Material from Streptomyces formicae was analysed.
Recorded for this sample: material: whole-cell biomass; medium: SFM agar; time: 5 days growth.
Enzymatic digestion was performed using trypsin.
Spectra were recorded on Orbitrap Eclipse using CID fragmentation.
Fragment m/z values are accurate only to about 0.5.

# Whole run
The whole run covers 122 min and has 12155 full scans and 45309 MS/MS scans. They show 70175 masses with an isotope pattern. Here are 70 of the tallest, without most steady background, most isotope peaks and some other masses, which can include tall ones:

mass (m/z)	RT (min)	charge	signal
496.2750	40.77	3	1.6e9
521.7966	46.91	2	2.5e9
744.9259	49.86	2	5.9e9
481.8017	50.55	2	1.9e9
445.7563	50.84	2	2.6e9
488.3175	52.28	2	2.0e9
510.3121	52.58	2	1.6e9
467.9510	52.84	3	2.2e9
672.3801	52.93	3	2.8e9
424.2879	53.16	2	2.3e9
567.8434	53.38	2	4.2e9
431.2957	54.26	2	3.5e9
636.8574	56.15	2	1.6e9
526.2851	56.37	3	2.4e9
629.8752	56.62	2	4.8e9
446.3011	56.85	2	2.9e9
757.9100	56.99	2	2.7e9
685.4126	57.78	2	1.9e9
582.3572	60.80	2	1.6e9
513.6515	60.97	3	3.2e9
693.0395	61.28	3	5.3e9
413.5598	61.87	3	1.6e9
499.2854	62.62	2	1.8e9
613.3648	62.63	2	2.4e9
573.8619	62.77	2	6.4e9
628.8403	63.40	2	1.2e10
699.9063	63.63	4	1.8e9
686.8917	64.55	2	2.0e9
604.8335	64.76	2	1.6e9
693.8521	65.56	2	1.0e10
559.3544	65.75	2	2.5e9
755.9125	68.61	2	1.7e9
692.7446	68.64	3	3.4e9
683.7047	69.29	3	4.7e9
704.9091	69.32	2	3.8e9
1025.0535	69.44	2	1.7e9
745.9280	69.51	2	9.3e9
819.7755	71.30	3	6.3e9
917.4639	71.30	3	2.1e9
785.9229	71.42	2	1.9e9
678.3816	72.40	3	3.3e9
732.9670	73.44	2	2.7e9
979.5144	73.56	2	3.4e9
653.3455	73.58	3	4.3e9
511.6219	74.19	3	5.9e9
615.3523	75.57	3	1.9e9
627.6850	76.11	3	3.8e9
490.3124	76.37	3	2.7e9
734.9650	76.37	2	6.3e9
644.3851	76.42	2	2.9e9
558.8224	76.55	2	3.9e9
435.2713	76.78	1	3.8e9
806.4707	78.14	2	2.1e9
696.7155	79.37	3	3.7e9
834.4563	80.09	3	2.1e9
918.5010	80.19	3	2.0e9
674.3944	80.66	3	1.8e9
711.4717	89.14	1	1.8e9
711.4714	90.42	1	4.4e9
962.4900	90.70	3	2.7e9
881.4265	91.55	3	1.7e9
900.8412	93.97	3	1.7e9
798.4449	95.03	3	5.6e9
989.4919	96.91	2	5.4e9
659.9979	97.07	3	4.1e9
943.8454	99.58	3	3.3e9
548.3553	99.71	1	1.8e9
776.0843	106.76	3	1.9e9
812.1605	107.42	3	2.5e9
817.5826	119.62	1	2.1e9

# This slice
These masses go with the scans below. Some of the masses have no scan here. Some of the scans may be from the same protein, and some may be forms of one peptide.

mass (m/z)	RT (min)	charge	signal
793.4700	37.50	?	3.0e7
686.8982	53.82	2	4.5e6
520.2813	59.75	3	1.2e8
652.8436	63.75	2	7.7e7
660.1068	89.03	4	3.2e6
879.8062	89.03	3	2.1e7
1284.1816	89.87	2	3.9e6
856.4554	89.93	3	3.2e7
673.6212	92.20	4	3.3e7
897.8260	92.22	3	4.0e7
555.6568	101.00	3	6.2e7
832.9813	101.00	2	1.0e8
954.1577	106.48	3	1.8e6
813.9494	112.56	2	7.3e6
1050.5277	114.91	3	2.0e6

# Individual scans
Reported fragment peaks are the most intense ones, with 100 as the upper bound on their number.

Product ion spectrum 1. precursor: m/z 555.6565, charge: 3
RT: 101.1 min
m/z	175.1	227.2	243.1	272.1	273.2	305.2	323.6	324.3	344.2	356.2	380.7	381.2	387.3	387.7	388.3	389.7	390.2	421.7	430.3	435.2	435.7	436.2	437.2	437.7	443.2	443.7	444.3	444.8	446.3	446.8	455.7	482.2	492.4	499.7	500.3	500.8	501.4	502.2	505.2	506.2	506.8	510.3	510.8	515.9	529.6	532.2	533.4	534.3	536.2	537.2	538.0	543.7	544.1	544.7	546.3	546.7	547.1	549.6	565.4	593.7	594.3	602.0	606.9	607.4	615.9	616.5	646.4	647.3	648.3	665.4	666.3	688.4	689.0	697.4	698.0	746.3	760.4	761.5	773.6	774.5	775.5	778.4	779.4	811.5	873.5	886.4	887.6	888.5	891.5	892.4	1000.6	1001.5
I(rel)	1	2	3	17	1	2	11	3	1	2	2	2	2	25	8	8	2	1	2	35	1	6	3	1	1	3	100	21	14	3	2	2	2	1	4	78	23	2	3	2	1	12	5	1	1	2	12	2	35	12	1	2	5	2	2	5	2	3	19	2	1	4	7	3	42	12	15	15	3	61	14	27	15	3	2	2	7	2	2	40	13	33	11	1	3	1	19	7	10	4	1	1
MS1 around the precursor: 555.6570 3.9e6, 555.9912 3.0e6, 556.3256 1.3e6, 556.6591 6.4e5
First choice: (tmtpro)-DLLQILETYPR
Assignment confidence: secure
Fragment assignments: 444.3: b5²⁺, 500.8: b6²⁺, 665.4: y5, 615.9: b8²⁺, 774.5: b4, 536.2: y4, 435.2: y3, 778.4: y6, 688.4: b9-H2O²⁺, 565.4: b7²⁺, 887.6: b5, 272.1: y2, 647.3: y5-H2O, 646.4: b3, 666.3: y5+i, 446.3: y7²⁺, 775.5: b4+i, 533.4: b2, 510.3: y8²⁺, 537.2: y4+i, 779.4: y6+i, 891.5: y7, 389.7: y6²⁺, 606.9: b8-H2O²⁺, 760.4: y6-H2O, 888.5: b5+i, 892.4: y7+i, 873.5: y7-H2O, 697.4: b9²⁺, 648.3: y5-H2O+i, 761.5: y6-H2O+i, 534.3: b2+i

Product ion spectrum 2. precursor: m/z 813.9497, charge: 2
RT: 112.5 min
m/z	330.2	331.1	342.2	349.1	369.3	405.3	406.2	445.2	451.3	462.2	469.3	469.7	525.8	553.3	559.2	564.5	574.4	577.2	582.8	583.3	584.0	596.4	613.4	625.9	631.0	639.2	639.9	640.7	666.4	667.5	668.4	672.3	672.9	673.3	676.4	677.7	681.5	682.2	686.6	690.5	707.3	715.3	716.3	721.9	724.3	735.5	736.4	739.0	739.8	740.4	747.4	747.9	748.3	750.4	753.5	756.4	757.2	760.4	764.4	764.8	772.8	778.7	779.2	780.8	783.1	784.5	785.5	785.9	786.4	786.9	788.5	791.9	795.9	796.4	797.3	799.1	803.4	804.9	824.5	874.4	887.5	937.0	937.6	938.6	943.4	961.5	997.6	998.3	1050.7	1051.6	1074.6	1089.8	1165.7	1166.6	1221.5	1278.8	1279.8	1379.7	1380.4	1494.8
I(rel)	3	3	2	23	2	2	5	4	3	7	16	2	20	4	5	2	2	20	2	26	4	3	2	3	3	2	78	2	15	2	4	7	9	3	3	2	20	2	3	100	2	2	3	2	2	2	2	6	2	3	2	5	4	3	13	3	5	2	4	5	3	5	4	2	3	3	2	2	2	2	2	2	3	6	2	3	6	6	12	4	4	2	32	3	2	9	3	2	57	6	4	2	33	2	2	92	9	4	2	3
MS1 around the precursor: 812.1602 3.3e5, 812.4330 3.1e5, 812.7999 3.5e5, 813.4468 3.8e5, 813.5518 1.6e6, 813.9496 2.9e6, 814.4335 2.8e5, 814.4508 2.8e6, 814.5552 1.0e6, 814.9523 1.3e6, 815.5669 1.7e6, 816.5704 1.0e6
First choice: (tmtpro)-TFISALLDITDN
Assignment confidence: secure
Fragment assignments: 690.5: y6, 1278.8: b9, 1050.7: b7, 1165.7: b8, 937.6: b6, 349.1: y3, 577.2: y5, 666.4: b3, 753.5: b4, 824.5: b5, 961.5: y9, 1279.8: b9+i, 462.2: y4, 672.3: y6-H2O, 1051.6: b7+i, 804.9: precursor-H2O²⁺, 803.4: y7, 559.2: y5-H2O, 406.2: b1, 874.4: y8, 445.2: y4-NH3, 553.3: b2, 1074.6: y10, 938.6: b6+i, 1494.8: b11, 331.1: y3-H2O, 667.5: b3+i, 735.5: b4-H2O, 1166.6: b8+i, 786.4: y7-NH3

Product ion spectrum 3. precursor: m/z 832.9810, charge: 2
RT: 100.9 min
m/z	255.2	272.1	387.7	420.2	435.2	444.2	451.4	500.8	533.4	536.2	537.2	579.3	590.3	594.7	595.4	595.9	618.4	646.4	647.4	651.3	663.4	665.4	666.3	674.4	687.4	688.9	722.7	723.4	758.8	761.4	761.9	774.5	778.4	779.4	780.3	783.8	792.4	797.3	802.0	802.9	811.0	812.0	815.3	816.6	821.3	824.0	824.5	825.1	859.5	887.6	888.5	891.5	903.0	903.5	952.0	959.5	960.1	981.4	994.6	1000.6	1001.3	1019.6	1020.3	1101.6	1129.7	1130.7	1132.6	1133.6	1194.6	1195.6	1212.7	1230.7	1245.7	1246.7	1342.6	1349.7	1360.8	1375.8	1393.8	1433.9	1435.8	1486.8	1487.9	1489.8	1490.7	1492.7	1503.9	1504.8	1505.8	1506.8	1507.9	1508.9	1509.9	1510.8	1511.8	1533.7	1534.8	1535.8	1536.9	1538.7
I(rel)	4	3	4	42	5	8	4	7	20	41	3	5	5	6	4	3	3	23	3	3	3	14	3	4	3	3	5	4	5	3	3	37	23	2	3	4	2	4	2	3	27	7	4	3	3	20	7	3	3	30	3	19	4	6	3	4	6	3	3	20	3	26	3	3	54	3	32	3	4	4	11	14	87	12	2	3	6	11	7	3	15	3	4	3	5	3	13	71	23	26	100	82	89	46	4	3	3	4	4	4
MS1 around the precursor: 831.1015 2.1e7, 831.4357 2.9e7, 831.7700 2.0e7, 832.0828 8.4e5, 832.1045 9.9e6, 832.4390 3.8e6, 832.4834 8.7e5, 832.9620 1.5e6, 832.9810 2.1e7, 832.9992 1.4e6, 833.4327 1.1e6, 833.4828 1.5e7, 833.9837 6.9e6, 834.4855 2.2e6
The same neutral mass as scan 1, in a different charge state and at about the same time. Shared peaks include that scan's b4, b5, y2, y3, y4, y5, y6 and y7.
First choice: (tmtpro)-DLLQILETYPR
Assignment confidence: secure
Fragment assignments: 1245.7: y10, 1129.7: b7, 420.2: b1, 536.2: y4, 774.5: b4, 1132.6: y9, 887.6: b5, 1019.6: y8, 778.4: y6, 646.4: b3, 1000.6: b6, 533.4: b2, 824.0: precursor-H2O²⁺, 891.5: y7, 1230.7: b8, 665.4: y5, 1246.7: y10+i, 1212.7: b8-H2O, 1375.8: b9-H2O, 1393.8: b9, 435.2: y3, 255.2: y2-NH3, 537.2: y4+i, 272.1: y2, 666.3: y5+i, 647.4: b3+i, 1133.6: y9+i, 859.5: a5, 888.5: b5+i, 761.4: y6-NH3, 1130.7: b7+i, 618.4: a3, 779.4: y6+i

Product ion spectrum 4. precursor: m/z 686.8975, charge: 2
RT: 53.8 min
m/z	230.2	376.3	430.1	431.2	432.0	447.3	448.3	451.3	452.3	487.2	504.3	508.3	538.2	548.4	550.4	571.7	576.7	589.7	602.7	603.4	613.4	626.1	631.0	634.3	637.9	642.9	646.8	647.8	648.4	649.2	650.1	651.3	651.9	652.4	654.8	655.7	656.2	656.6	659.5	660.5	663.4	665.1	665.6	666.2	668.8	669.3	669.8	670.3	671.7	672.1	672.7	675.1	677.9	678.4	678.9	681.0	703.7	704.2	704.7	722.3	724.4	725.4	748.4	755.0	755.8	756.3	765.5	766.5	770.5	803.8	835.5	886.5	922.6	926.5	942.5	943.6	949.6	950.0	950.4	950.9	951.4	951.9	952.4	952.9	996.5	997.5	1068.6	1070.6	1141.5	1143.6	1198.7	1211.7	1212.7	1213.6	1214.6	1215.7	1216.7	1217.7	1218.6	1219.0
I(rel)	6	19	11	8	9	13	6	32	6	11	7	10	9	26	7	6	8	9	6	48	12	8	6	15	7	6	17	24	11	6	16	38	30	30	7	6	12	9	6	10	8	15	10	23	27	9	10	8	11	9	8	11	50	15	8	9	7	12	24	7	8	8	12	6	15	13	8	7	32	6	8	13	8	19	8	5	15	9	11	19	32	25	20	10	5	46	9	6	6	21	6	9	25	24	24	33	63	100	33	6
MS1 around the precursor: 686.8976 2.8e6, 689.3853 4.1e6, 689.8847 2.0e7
First choice: (tmtpro)-AAGVPGELAQR
Assignment confidence: favoured
Fragment assignments: 677.9: precursor-H2O²⁺, 603.4: b4, 997.5: y10, 770.5: y7, 376.3: b1, 926.5: y9, 886.5: b7, 447.3: b2, 487.2: y4, 504.3: b3, 1198.7: b10, 1070.6: b9

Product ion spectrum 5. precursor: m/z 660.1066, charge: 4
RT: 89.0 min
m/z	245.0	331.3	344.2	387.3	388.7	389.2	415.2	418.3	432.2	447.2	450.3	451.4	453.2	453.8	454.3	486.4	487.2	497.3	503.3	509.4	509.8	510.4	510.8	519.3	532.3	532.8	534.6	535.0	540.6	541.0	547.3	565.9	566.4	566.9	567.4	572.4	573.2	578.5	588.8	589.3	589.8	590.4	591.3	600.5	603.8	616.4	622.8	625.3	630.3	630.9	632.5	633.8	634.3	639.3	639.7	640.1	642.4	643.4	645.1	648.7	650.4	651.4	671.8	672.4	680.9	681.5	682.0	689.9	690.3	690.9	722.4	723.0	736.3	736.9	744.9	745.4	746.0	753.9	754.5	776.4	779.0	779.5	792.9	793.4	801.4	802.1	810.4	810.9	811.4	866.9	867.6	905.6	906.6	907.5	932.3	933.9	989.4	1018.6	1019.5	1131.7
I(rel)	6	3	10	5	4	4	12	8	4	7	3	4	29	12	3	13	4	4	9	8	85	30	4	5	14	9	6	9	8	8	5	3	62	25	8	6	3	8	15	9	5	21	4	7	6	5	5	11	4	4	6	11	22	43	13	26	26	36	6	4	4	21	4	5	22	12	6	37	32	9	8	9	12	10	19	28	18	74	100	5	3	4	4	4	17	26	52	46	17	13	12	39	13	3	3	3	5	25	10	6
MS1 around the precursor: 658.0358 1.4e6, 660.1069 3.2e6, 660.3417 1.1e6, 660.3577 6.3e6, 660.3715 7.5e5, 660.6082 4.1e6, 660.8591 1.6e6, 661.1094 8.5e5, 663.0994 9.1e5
First choice: (tmtpro)-ITAADELIQTTLPDDEYLRR
Assignment confidence: secure
Fragment assignments: 509.8: b7²⁺, 753.9: y12²⁺, 566.4: b8²⁺, 810.4: y13²⁺, 639.3: y10²⁺, 905.6: b6, 689.9: y11²⁺, 643.4: b4-H2O, 1018.6: b7, 680.9: b10²⁺ or y11-H2O²⁺, 590.4: b3, 588.8: y9²⁺, 532.3: y8²⁺, 866.9: y14²⁺, 906.6: b6+i, 736.3: y5, 1019.5: b7+i, 503.3: y12³⁺, 418.3: b1, 1131.7: b8, 776.4: b5, 519.3: b2, 591.3: b3+i, 331.3: y2

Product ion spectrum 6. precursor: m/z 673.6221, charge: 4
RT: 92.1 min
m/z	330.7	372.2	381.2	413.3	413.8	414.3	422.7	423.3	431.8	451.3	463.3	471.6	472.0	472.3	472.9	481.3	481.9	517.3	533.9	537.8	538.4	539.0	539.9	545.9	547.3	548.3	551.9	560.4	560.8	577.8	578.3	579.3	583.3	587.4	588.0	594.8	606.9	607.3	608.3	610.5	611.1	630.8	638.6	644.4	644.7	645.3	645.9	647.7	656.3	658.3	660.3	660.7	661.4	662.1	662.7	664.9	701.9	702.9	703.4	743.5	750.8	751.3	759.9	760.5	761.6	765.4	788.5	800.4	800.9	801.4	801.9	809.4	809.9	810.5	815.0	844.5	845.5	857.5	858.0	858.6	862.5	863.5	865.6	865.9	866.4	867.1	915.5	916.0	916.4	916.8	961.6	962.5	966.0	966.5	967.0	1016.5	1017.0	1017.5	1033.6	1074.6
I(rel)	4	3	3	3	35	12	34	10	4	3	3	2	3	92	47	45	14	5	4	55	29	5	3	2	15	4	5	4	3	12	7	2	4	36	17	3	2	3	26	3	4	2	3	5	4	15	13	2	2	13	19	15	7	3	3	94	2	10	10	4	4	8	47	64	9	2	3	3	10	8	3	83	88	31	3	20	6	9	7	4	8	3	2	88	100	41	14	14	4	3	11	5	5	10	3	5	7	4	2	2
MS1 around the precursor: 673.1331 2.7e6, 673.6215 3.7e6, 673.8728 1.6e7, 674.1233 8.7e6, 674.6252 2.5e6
First choice: (tmtpro)-EIITTVLVNDTVNTGGSTFLHR
Assignment confidence: secure
Fragment assignments: 866.4: y16²⁺, 809.9: y15²⁺, 760.5: y6, 759.9: y14²⁺, 844.5: b5-H2O, 660.3: b3, 547.3: b2, 645.3: y12²⁺, 915.5: y17²⁺, 577.8: y16³⁺, 961.6: b6, 702.9: y13²⁺, 966.5: b16²⁺ or y18²⁺, 862.5: b5, 845.5: b5-H2O+i, 962.5: b6+i, 548.3: b2+i, 863.5: b5+i, 1074.6: b7

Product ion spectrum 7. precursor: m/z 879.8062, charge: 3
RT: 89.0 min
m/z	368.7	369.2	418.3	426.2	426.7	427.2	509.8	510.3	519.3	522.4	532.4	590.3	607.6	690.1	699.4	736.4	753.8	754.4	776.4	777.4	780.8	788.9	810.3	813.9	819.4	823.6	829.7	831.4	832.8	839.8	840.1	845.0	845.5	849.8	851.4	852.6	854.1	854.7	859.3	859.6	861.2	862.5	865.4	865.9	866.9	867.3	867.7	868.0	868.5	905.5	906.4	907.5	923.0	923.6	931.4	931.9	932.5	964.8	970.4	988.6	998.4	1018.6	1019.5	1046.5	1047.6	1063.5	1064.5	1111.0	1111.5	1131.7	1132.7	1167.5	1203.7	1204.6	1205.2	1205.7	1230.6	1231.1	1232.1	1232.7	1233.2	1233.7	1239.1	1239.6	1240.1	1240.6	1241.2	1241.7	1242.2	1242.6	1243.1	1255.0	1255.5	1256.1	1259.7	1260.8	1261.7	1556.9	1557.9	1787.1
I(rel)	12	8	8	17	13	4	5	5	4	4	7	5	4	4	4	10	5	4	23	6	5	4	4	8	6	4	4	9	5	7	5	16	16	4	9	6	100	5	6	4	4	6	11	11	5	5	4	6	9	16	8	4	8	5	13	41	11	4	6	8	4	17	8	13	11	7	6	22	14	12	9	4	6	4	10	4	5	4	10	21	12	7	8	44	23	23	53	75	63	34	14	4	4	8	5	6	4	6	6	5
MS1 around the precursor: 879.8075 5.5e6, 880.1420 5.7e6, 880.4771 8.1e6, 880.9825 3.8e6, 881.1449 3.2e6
The same neutral mass as scan 5, in a different charge state and at about the same time. Shared peaks include scan 5's b5, b6, b7, b8, y5, y8²⁺, y11²⁺ and y12²⁺.
First choice: (tmtpro)-ITAADELIQTTLPDDEYLRR
Assignment confidence: secure
Fragment assignments: 1241.7: b9-H2O, 931.9: y15²⁺, 776.4: b5, 1111.0: y19²⁺, 426.2: y6²⁺ or y3-H2O, 1018.6: b7, 905.5: b6, 1046.5: y8-NH3, 368.7: y5²⁺, 1131.7: b8, 1047.6: y8-NH3+i, 1232.1: b19²⁺, 736.4: y5, 851.4: y6, 1132.7: b8+i, 1019.5: b7+i, 418.3: b1, 906.4: b6+i, 1063.5: y8, 532.4: y8²⁺, 777.4: b5+i, 1064.5: y8+i, 1556.9: b12-H2O, 753.8: y12²⁺, 1259.7: b9, 1787.1: b14, 690.1: y11²⁺, 607.6: y4, 519.3: b2

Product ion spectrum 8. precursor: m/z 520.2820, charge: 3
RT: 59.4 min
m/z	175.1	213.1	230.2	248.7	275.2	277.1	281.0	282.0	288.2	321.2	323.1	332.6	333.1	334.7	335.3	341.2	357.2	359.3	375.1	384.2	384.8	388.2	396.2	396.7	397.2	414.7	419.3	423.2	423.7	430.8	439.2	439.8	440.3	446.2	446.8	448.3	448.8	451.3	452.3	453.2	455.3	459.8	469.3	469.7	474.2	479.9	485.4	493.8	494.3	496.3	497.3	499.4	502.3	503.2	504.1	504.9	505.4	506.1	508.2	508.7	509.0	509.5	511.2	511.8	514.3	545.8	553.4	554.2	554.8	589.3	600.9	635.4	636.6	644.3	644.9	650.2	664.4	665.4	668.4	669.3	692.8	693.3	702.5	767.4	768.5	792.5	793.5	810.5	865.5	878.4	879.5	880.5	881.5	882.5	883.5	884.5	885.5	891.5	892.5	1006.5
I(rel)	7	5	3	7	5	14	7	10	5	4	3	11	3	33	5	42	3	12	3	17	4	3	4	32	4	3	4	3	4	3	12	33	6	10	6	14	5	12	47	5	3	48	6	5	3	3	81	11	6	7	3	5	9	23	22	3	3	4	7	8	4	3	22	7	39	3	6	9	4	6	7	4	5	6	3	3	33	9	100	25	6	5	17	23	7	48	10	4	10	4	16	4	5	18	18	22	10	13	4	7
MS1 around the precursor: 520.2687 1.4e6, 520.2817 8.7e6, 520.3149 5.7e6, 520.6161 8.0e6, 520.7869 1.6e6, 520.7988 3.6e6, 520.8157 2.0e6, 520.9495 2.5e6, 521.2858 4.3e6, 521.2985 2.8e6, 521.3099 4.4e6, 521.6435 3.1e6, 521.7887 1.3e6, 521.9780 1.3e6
First choice: (tmtpro)-FPDQVDGHALR
Assignment confidence: secure
Fragment assignments: 668.4: y6, 792.5: b4, 452.3: b1, 341.2: y3-H2O, 514.3: precursor-H2O³⁺, 664.4: b3, 334.7: y6²⁺, 396.7: b4²⁺, 669.3: y6+i, 767.4: y7, 384.2: y7²⁺, 277.1: y5²⁺, 448.3: y8²⁺, 891.5: b5, 439.2: y8-H2O²⁺, 359.3: y3, 446.2: b5²⁺, 793.5: b4+i, 665.4: b3+i, 554.2: y10²⁺, 175.1: y1, 496.3: y4, 1006.5: b6, 600.9: b8²⁺, 768.5: y7+i, 553.4: y5, 453.2: b1+i, 288.2: y2, 892.5: b5+i, 497.3: y4+i

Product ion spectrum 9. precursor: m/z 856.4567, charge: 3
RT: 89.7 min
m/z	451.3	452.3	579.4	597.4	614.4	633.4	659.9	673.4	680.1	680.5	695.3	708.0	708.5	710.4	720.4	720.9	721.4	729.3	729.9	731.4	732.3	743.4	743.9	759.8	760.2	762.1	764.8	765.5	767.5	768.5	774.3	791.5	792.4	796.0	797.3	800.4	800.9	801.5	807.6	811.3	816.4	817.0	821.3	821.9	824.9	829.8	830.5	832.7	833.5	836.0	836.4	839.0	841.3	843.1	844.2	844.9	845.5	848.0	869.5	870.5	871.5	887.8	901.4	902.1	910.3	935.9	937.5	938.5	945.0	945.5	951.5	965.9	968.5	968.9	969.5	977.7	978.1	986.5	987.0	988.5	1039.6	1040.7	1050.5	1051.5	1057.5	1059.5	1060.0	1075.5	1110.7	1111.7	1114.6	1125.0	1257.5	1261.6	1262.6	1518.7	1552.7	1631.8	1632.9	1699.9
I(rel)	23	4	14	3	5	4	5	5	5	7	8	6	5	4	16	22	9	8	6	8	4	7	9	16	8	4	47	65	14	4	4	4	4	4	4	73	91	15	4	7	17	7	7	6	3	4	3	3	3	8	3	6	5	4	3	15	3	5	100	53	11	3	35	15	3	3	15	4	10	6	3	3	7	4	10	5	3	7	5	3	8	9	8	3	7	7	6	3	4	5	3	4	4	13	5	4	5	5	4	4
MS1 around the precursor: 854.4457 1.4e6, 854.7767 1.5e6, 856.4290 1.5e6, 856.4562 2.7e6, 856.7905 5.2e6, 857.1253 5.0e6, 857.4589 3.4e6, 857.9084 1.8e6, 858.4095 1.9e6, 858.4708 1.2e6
First choice: (tmtpro)-EYTLTDDDSLAAVPGTGLGVLR
Assignment confidence: probable
Fragment assignments: 869.5: y9, 800.9: b12²⁺, 870.5: y9+i, 764.8: b11²⁺, 579.4: b2-H2O, 1039.6: y11, 614.4: y6, 1110.7: y12, 1257.5: b8

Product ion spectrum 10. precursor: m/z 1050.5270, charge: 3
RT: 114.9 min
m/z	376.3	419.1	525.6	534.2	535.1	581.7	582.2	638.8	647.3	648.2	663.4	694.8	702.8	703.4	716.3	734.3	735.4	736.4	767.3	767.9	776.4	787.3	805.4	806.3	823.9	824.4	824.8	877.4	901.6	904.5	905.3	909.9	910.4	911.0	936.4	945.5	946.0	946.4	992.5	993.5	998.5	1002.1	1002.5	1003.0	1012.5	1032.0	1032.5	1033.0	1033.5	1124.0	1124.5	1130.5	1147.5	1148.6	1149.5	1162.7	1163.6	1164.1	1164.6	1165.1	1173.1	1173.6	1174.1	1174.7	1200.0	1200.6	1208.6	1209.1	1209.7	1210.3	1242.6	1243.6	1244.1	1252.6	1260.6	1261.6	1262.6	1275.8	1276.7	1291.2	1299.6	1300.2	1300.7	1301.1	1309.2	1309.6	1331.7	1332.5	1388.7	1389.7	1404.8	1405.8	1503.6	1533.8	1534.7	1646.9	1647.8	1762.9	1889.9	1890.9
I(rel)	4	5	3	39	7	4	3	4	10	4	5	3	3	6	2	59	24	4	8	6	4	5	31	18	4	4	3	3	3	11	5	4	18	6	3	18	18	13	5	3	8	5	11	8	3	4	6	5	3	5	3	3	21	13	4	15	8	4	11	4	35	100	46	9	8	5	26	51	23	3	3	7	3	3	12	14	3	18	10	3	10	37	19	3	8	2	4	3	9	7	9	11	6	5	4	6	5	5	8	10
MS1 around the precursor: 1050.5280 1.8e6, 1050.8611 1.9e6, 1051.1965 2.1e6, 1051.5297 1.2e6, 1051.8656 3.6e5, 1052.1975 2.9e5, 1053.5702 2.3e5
First choice: (tmtpro)-AGTELTDGLLEELDGALDQVASLDEDR
Assignment confidence: secure
Fragment assignments: 1173.6: b20²⁺, 734.3: y6, 1209.1: b21²⁺, 534.2: y4, 805.4: y7, 735.4: y6+i, 1147.5: y10, 806.3: y7+i, 946.0: b16²⁺, 1275.8: b10, 910.4: b15²⁺, 1162.7: b9, 1148.6: y10+i, 1260.6: y11, 904.5: y8, 1002.5: b17²⁺, 647.3: y5, 1276.7: b10+i, 1890.9: b16+i, 1299.6: b23-H2O²⁺ or y24-H2O²⁺, 1388.7: y13, 1404.8: b11, 1163.6: b9+i, 1889.9: b16, 535.1: y4+i, 1389.7: y13+i, 1503.6: y14, 1032.5: y9, 1646.9: b13, 1647.8: b13+i, 787.3: y7-H2O, 992.5: b7, 419.1: y3, 663.4: b4, 1533.8: b12, 1164.1: b20-H2O²⁺, 1331.7: y12, 376.3: b1, 776.4: b5, 1534.7: b12+i, 648.2: y5+i, 1242.6: y11-H2O, 1244.1: y23²⁺, 1130.5: y10-NH3, 993.5: b7+i, 877.4: b6, 694.8: y13²⁺, 716.3: y6-H2O

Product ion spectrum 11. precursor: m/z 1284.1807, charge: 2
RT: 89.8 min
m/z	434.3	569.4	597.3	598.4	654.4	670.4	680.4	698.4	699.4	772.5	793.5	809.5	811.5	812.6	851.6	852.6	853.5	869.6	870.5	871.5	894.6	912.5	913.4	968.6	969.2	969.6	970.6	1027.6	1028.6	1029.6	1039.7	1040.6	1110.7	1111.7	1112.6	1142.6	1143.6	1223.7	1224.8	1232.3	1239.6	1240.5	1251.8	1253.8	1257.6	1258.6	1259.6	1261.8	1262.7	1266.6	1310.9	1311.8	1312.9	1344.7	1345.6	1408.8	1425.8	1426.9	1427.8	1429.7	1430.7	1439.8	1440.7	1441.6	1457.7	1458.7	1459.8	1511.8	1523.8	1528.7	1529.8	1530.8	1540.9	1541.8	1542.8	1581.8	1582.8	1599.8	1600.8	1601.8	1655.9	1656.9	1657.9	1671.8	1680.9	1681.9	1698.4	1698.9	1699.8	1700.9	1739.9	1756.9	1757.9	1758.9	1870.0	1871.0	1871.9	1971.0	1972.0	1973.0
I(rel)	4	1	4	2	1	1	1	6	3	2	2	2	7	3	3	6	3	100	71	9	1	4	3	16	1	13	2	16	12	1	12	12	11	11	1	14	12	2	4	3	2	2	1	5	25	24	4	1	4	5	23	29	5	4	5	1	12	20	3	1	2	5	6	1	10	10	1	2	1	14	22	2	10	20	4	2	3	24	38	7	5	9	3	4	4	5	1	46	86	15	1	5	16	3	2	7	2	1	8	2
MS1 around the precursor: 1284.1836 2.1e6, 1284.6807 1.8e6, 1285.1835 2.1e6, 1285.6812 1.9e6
Same neutral mass as scan 9, in a different charge state and at about the same time. Shared peaks include that scan's b8, y9, y11 and y12.
First choice: (tmtpro)-EYTLTDDDSLAAVPGTGLGVLR
Assignment confidence: secure
Fragment assignments: 869.6: y9, 870.5: y9+i, 1698.9: b13, 1257.6: b8, 1599.8: b12, 1258.6: b8+i, 1310.9: y14, 1027.6: b6, 968.6: y10, 1528.7: b11, 1142.6: b7, 1143.6: b7+i, 1425.8: y15, 1039.7: y11, 1028.6: b6+i, 1110.7: y12, 1458.7: b10+i, 1457.7: b10, 1540.9: y16, 811.5: b4, 698.4: b3, 852.6: y9-NH3, 1440.7: b10-NH3, 1756.9: y18, 1681.9: b13-NH3, 1655.9: y17, 1439.8: b10-H2O, 1344.7: b9, 597.3: b2, 434.3: b1, 1680.9: b13-H2O, 912.5: b5, 1582.8: b12-NH3, 812.6: b4+i, 699.4: b3+i, 851.6: y9-H2O, 853.5: y9-NH3+i, 772.5: y8, 1870.0: y19, 1223.7: y13, 1511.8: b11-NH3, 793.5: b4-H2O, 1581.8: b12-H2O, 1239.6: b8-H2O, 598.4: b2+i, 569.4: a2, 680.4: b3-H2O, 1441.6: b10-NH3+i, 670.4: a3

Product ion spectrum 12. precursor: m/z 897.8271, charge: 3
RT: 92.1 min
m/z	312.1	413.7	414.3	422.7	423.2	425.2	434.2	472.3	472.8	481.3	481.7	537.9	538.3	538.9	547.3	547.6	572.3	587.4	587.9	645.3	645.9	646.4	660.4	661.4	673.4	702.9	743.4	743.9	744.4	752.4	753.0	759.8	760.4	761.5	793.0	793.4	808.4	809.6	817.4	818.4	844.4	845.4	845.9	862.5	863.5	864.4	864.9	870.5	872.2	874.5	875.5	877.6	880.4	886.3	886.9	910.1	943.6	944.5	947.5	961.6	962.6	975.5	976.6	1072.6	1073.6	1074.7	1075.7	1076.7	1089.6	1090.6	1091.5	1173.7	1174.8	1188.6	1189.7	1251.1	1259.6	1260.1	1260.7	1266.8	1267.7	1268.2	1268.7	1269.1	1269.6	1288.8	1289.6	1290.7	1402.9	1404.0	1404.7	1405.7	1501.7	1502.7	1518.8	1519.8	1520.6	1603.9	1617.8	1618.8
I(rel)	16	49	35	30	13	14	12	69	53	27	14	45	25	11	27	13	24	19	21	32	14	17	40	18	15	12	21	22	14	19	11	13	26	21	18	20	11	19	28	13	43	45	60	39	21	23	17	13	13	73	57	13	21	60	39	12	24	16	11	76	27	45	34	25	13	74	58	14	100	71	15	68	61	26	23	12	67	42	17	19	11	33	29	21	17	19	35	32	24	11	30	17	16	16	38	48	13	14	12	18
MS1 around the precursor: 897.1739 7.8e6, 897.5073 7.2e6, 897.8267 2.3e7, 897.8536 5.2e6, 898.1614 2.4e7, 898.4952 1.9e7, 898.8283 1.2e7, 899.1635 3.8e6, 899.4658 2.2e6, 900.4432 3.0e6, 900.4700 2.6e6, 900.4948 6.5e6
The same neutral mass as scan 6, at another charge and at about the same time. The peaks in common include scan 6's b5, b6, b7, y6, y12²⁺, y13²⁺, y14²⁺ and y15²⁺.
First choice: (tmtpro)-EIITTVLVNDTVNTGGSTFLHR
Assignment confidence: secure
Fragment assignments: 1089.6: y10, 961.6: b6, 1074.7: b7, 874.5: y8, 1090.6: y10+i, 1173.7: b8, 1259.6: b21²⁺, 1174.8: b8+i, 1075.7: b7+i, 975.5: y9, 660.4: b3, 862.5: b5, 1518.8: y14, 1289.6: y12, 976.6: y9+i, 1290.7: y12+i, 645.3: y12²⁺, 1404.7: y13, 817.4: y7, 962.6: b6+i, 547.3: b2, 760.4: y6, 1188.6: y11, 572.3: y4, 943.6: b6-H2O, 1402.9: b10, 1189.7: y11+i, 863.5: b5+i, 752.4: b11²⁺, 809.6: y15²⁺, 793.0: b12-H2O²⁺, 661.4: b3+i, 1405.7: y13+i, 944.5: b6-H2O+i, 312.1: y2, 673.4: y5, 425.2: y3, 818.4: y7+i, 759.8: y14²⁺, 702.9: y13²⁺, 1617.8: y15, 434.2: b1, 1404.0: b10+i

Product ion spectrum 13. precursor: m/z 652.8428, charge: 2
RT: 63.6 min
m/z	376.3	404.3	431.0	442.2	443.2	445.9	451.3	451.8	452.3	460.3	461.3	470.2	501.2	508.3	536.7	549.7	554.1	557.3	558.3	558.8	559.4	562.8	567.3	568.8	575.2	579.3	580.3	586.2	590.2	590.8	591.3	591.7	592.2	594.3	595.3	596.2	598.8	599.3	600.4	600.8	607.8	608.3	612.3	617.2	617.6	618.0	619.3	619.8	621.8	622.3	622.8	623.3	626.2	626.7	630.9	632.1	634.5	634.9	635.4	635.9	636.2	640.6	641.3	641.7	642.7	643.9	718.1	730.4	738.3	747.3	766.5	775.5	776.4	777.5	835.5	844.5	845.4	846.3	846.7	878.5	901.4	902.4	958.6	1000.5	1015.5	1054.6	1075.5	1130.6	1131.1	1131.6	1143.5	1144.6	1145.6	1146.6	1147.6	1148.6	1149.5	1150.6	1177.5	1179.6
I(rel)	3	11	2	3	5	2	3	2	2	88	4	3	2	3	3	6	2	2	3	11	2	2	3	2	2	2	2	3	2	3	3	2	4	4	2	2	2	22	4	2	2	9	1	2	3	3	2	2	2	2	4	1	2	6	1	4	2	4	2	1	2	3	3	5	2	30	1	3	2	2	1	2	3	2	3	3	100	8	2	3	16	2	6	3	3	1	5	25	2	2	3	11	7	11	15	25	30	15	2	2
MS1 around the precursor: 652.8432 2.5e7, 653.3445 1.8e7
First choice: (tmtpro)-VYYDLGDR
Assignment confidence: secure
Fragment assignments: 845.4: b4, 460.3: y4, 643.9: precursor-H2O²⁺, 1130.6: b7, 901.4: y7, 404.3: b1, 846.3: b4+i, 958.6: b5, 461.3: y4+i, 730.4: b3, 567.3: b2, 376.3: a1, 558.3: y5-NH3, 1015.5: b6, 575.2: y5, 902.4: y7+i

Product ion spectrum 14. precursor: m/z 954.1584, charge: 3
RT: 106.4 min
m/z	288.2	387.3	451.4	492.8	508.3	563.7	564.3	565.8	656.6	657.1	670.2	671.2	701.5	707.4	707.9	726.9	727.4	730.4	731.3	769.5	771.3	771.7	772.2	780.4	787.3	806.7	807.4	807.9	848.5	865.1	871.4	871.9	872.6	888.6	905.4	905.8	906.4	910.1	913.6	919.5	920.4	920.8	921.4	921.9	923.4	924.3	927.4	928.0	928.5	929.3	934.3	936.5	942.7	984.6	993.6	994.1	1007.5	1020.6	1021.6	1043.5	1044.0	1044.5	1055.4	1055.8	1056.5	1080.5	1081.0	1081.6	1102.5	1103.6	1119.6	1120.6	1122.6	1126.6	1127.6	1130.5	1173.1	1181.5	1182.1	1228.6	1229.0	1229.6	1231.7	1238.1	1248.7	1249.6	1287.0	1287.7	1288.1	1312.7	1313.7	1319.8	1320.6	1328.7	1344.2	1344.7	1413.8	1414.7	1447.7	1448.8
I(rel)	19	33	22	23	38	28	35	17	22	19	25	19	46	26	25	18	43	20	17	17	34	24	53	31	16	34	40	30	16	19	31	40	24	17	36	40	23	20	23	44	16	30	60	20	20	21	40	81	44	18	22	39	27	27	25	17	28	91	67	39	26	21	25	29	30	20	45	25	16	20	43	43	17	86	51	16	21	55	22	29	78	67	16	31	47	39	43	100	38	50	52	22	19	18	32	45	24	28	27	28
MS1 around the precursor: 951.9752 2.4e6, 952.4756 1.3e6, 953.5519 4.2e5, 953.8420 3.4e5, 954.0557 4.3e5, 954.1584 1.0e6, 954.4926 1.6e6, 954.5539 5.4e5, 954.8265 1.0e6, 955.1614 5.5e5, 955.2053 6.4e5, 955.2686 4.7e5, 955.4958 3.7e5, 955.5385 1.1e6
First choice: (tmtpro)-FQEAFGAAWTGAAEVDGFNSLVLR
Assignment confidence: secure
Fragment assignments: 1020.6: y9, 1126.6: b8, 1021.6: y9+i, 921.4: b15²⁺, 1181.5: b20²⁺, 1127.6: b8+i, 1312.7: b9, 1248.7: y11, 701.5: y6, 1081.0: b18²⁺, 1287.0: b22²⁺, 1119.6: y10, 871.9: b14²⁺, 807.4: b13²⁺, 927.4: b5, 1249.6: y11+i, 905.4: y8, 771.3: b12²⁺, 387.3: y3, 1344.2: b23²⁺, 780.4: b4, 1228.6: b21-H2O²⁺, 1448.8: y14+i, 1447.7: y14, 984.6: b6, 1413.8: b10, 1319.8: y12, 1320.6: y12+i, 288.2: y2, 848.5: y7

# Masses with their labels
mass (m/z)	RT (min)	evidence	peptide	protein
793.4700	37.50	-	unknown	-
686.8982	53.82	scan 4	(tmtpro)-AAGVPGELAQR (uncertain)	NAD-specific glutamate dehydrogenase, large form (A0A291Q8Z4), if the peptide is right
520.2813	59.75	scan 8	(tmtpro)-FPDQVDGHALR	NAD-specific glutamate dehydrogenase, large form (A0A291Q8Z4)
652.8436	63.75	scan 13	(tmtpro)-VYYDLGDR	NAD-specific glutamate dehydrogenase, large form (A0A291Q8Z4)
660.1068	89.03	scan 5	(tmtpro)-ITAADELIQTTLPDDEYLRR	NAD-specific glutamate dehydrogenase, large form (A0A291Q8Z4)
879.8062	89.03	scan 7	(tmtpro)-ITAADELIQTTLPDDEYLRR	NAD-specific glutamate dehydrogenase, large form (A0A291Q8Z4)
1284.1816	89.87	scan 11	(tmtpro)-EYTLTDDDSLAAVPGTGLGVLR	NAD-specific glutamate dehydrogenase, large form (A0A291Q8Z4)
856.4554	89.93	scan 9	(tmtpro)-EYTLTDDDSLAAVPGTGLGVLR	NAD-specific glutamate dehydrogenase, large form (A0A291Q8Z4)
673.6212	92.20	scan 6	(tmtpro)-EIITTVLVNDTVNTGGSTFLHR	NAD-specific glutamate dehydrogenase, large form (A0A291Q8Z4)
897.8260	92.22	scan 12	(tmtpro)-EIITTVLVNDTVNTGGSTFLHR	NAD-specific glutamate dehydrogenase, large form (A0A291Q8Z4)
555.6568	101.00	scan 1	(tmtpro)-DLLQILETYPR	NAD-specific glutamate dehydrogenase, large form (A0A291Q8Z4)
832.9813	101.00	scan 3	(tmtpro)-DLLQILETYPR	NAD-specific glutamate dehydrogenase, large form (A0A291Q8Z4)
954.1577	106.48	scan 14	(tmtpro)-FQEAFGAAWTGAAEVDGFNSLVLR	NAD-specific glutamate dehydrogenase, large form (A0A291Q8Z4)
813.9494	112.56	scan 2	(tmtpro)-TFISALLDITDN	NAD-specific glutamate dehydrogenase, large form (A0A291Q8Z4)
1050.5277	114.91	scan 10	(tmtpro)-AGTELTDGLLEELDGALDQVASLDEDR	NAD-specific glutamate dehydrogenase, large form (A0A291Q8Z4)

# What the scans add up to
- Scans 1, 2, 3, 5, 6, 7, 8, 9, 10, 11, 12, 13 and 14: 9 peptides of NAD-specific glutamate dehydrogenase, large form (KY5_3163c, A0A291Q8Z4). These scans cover residues 261-282, 393-403, 667-690, 749-775, 909-920, 1320-1339, 1353-1363, 1365-1386 and 1537-1544 of its 1647 residues. Scan 4 may belong here too.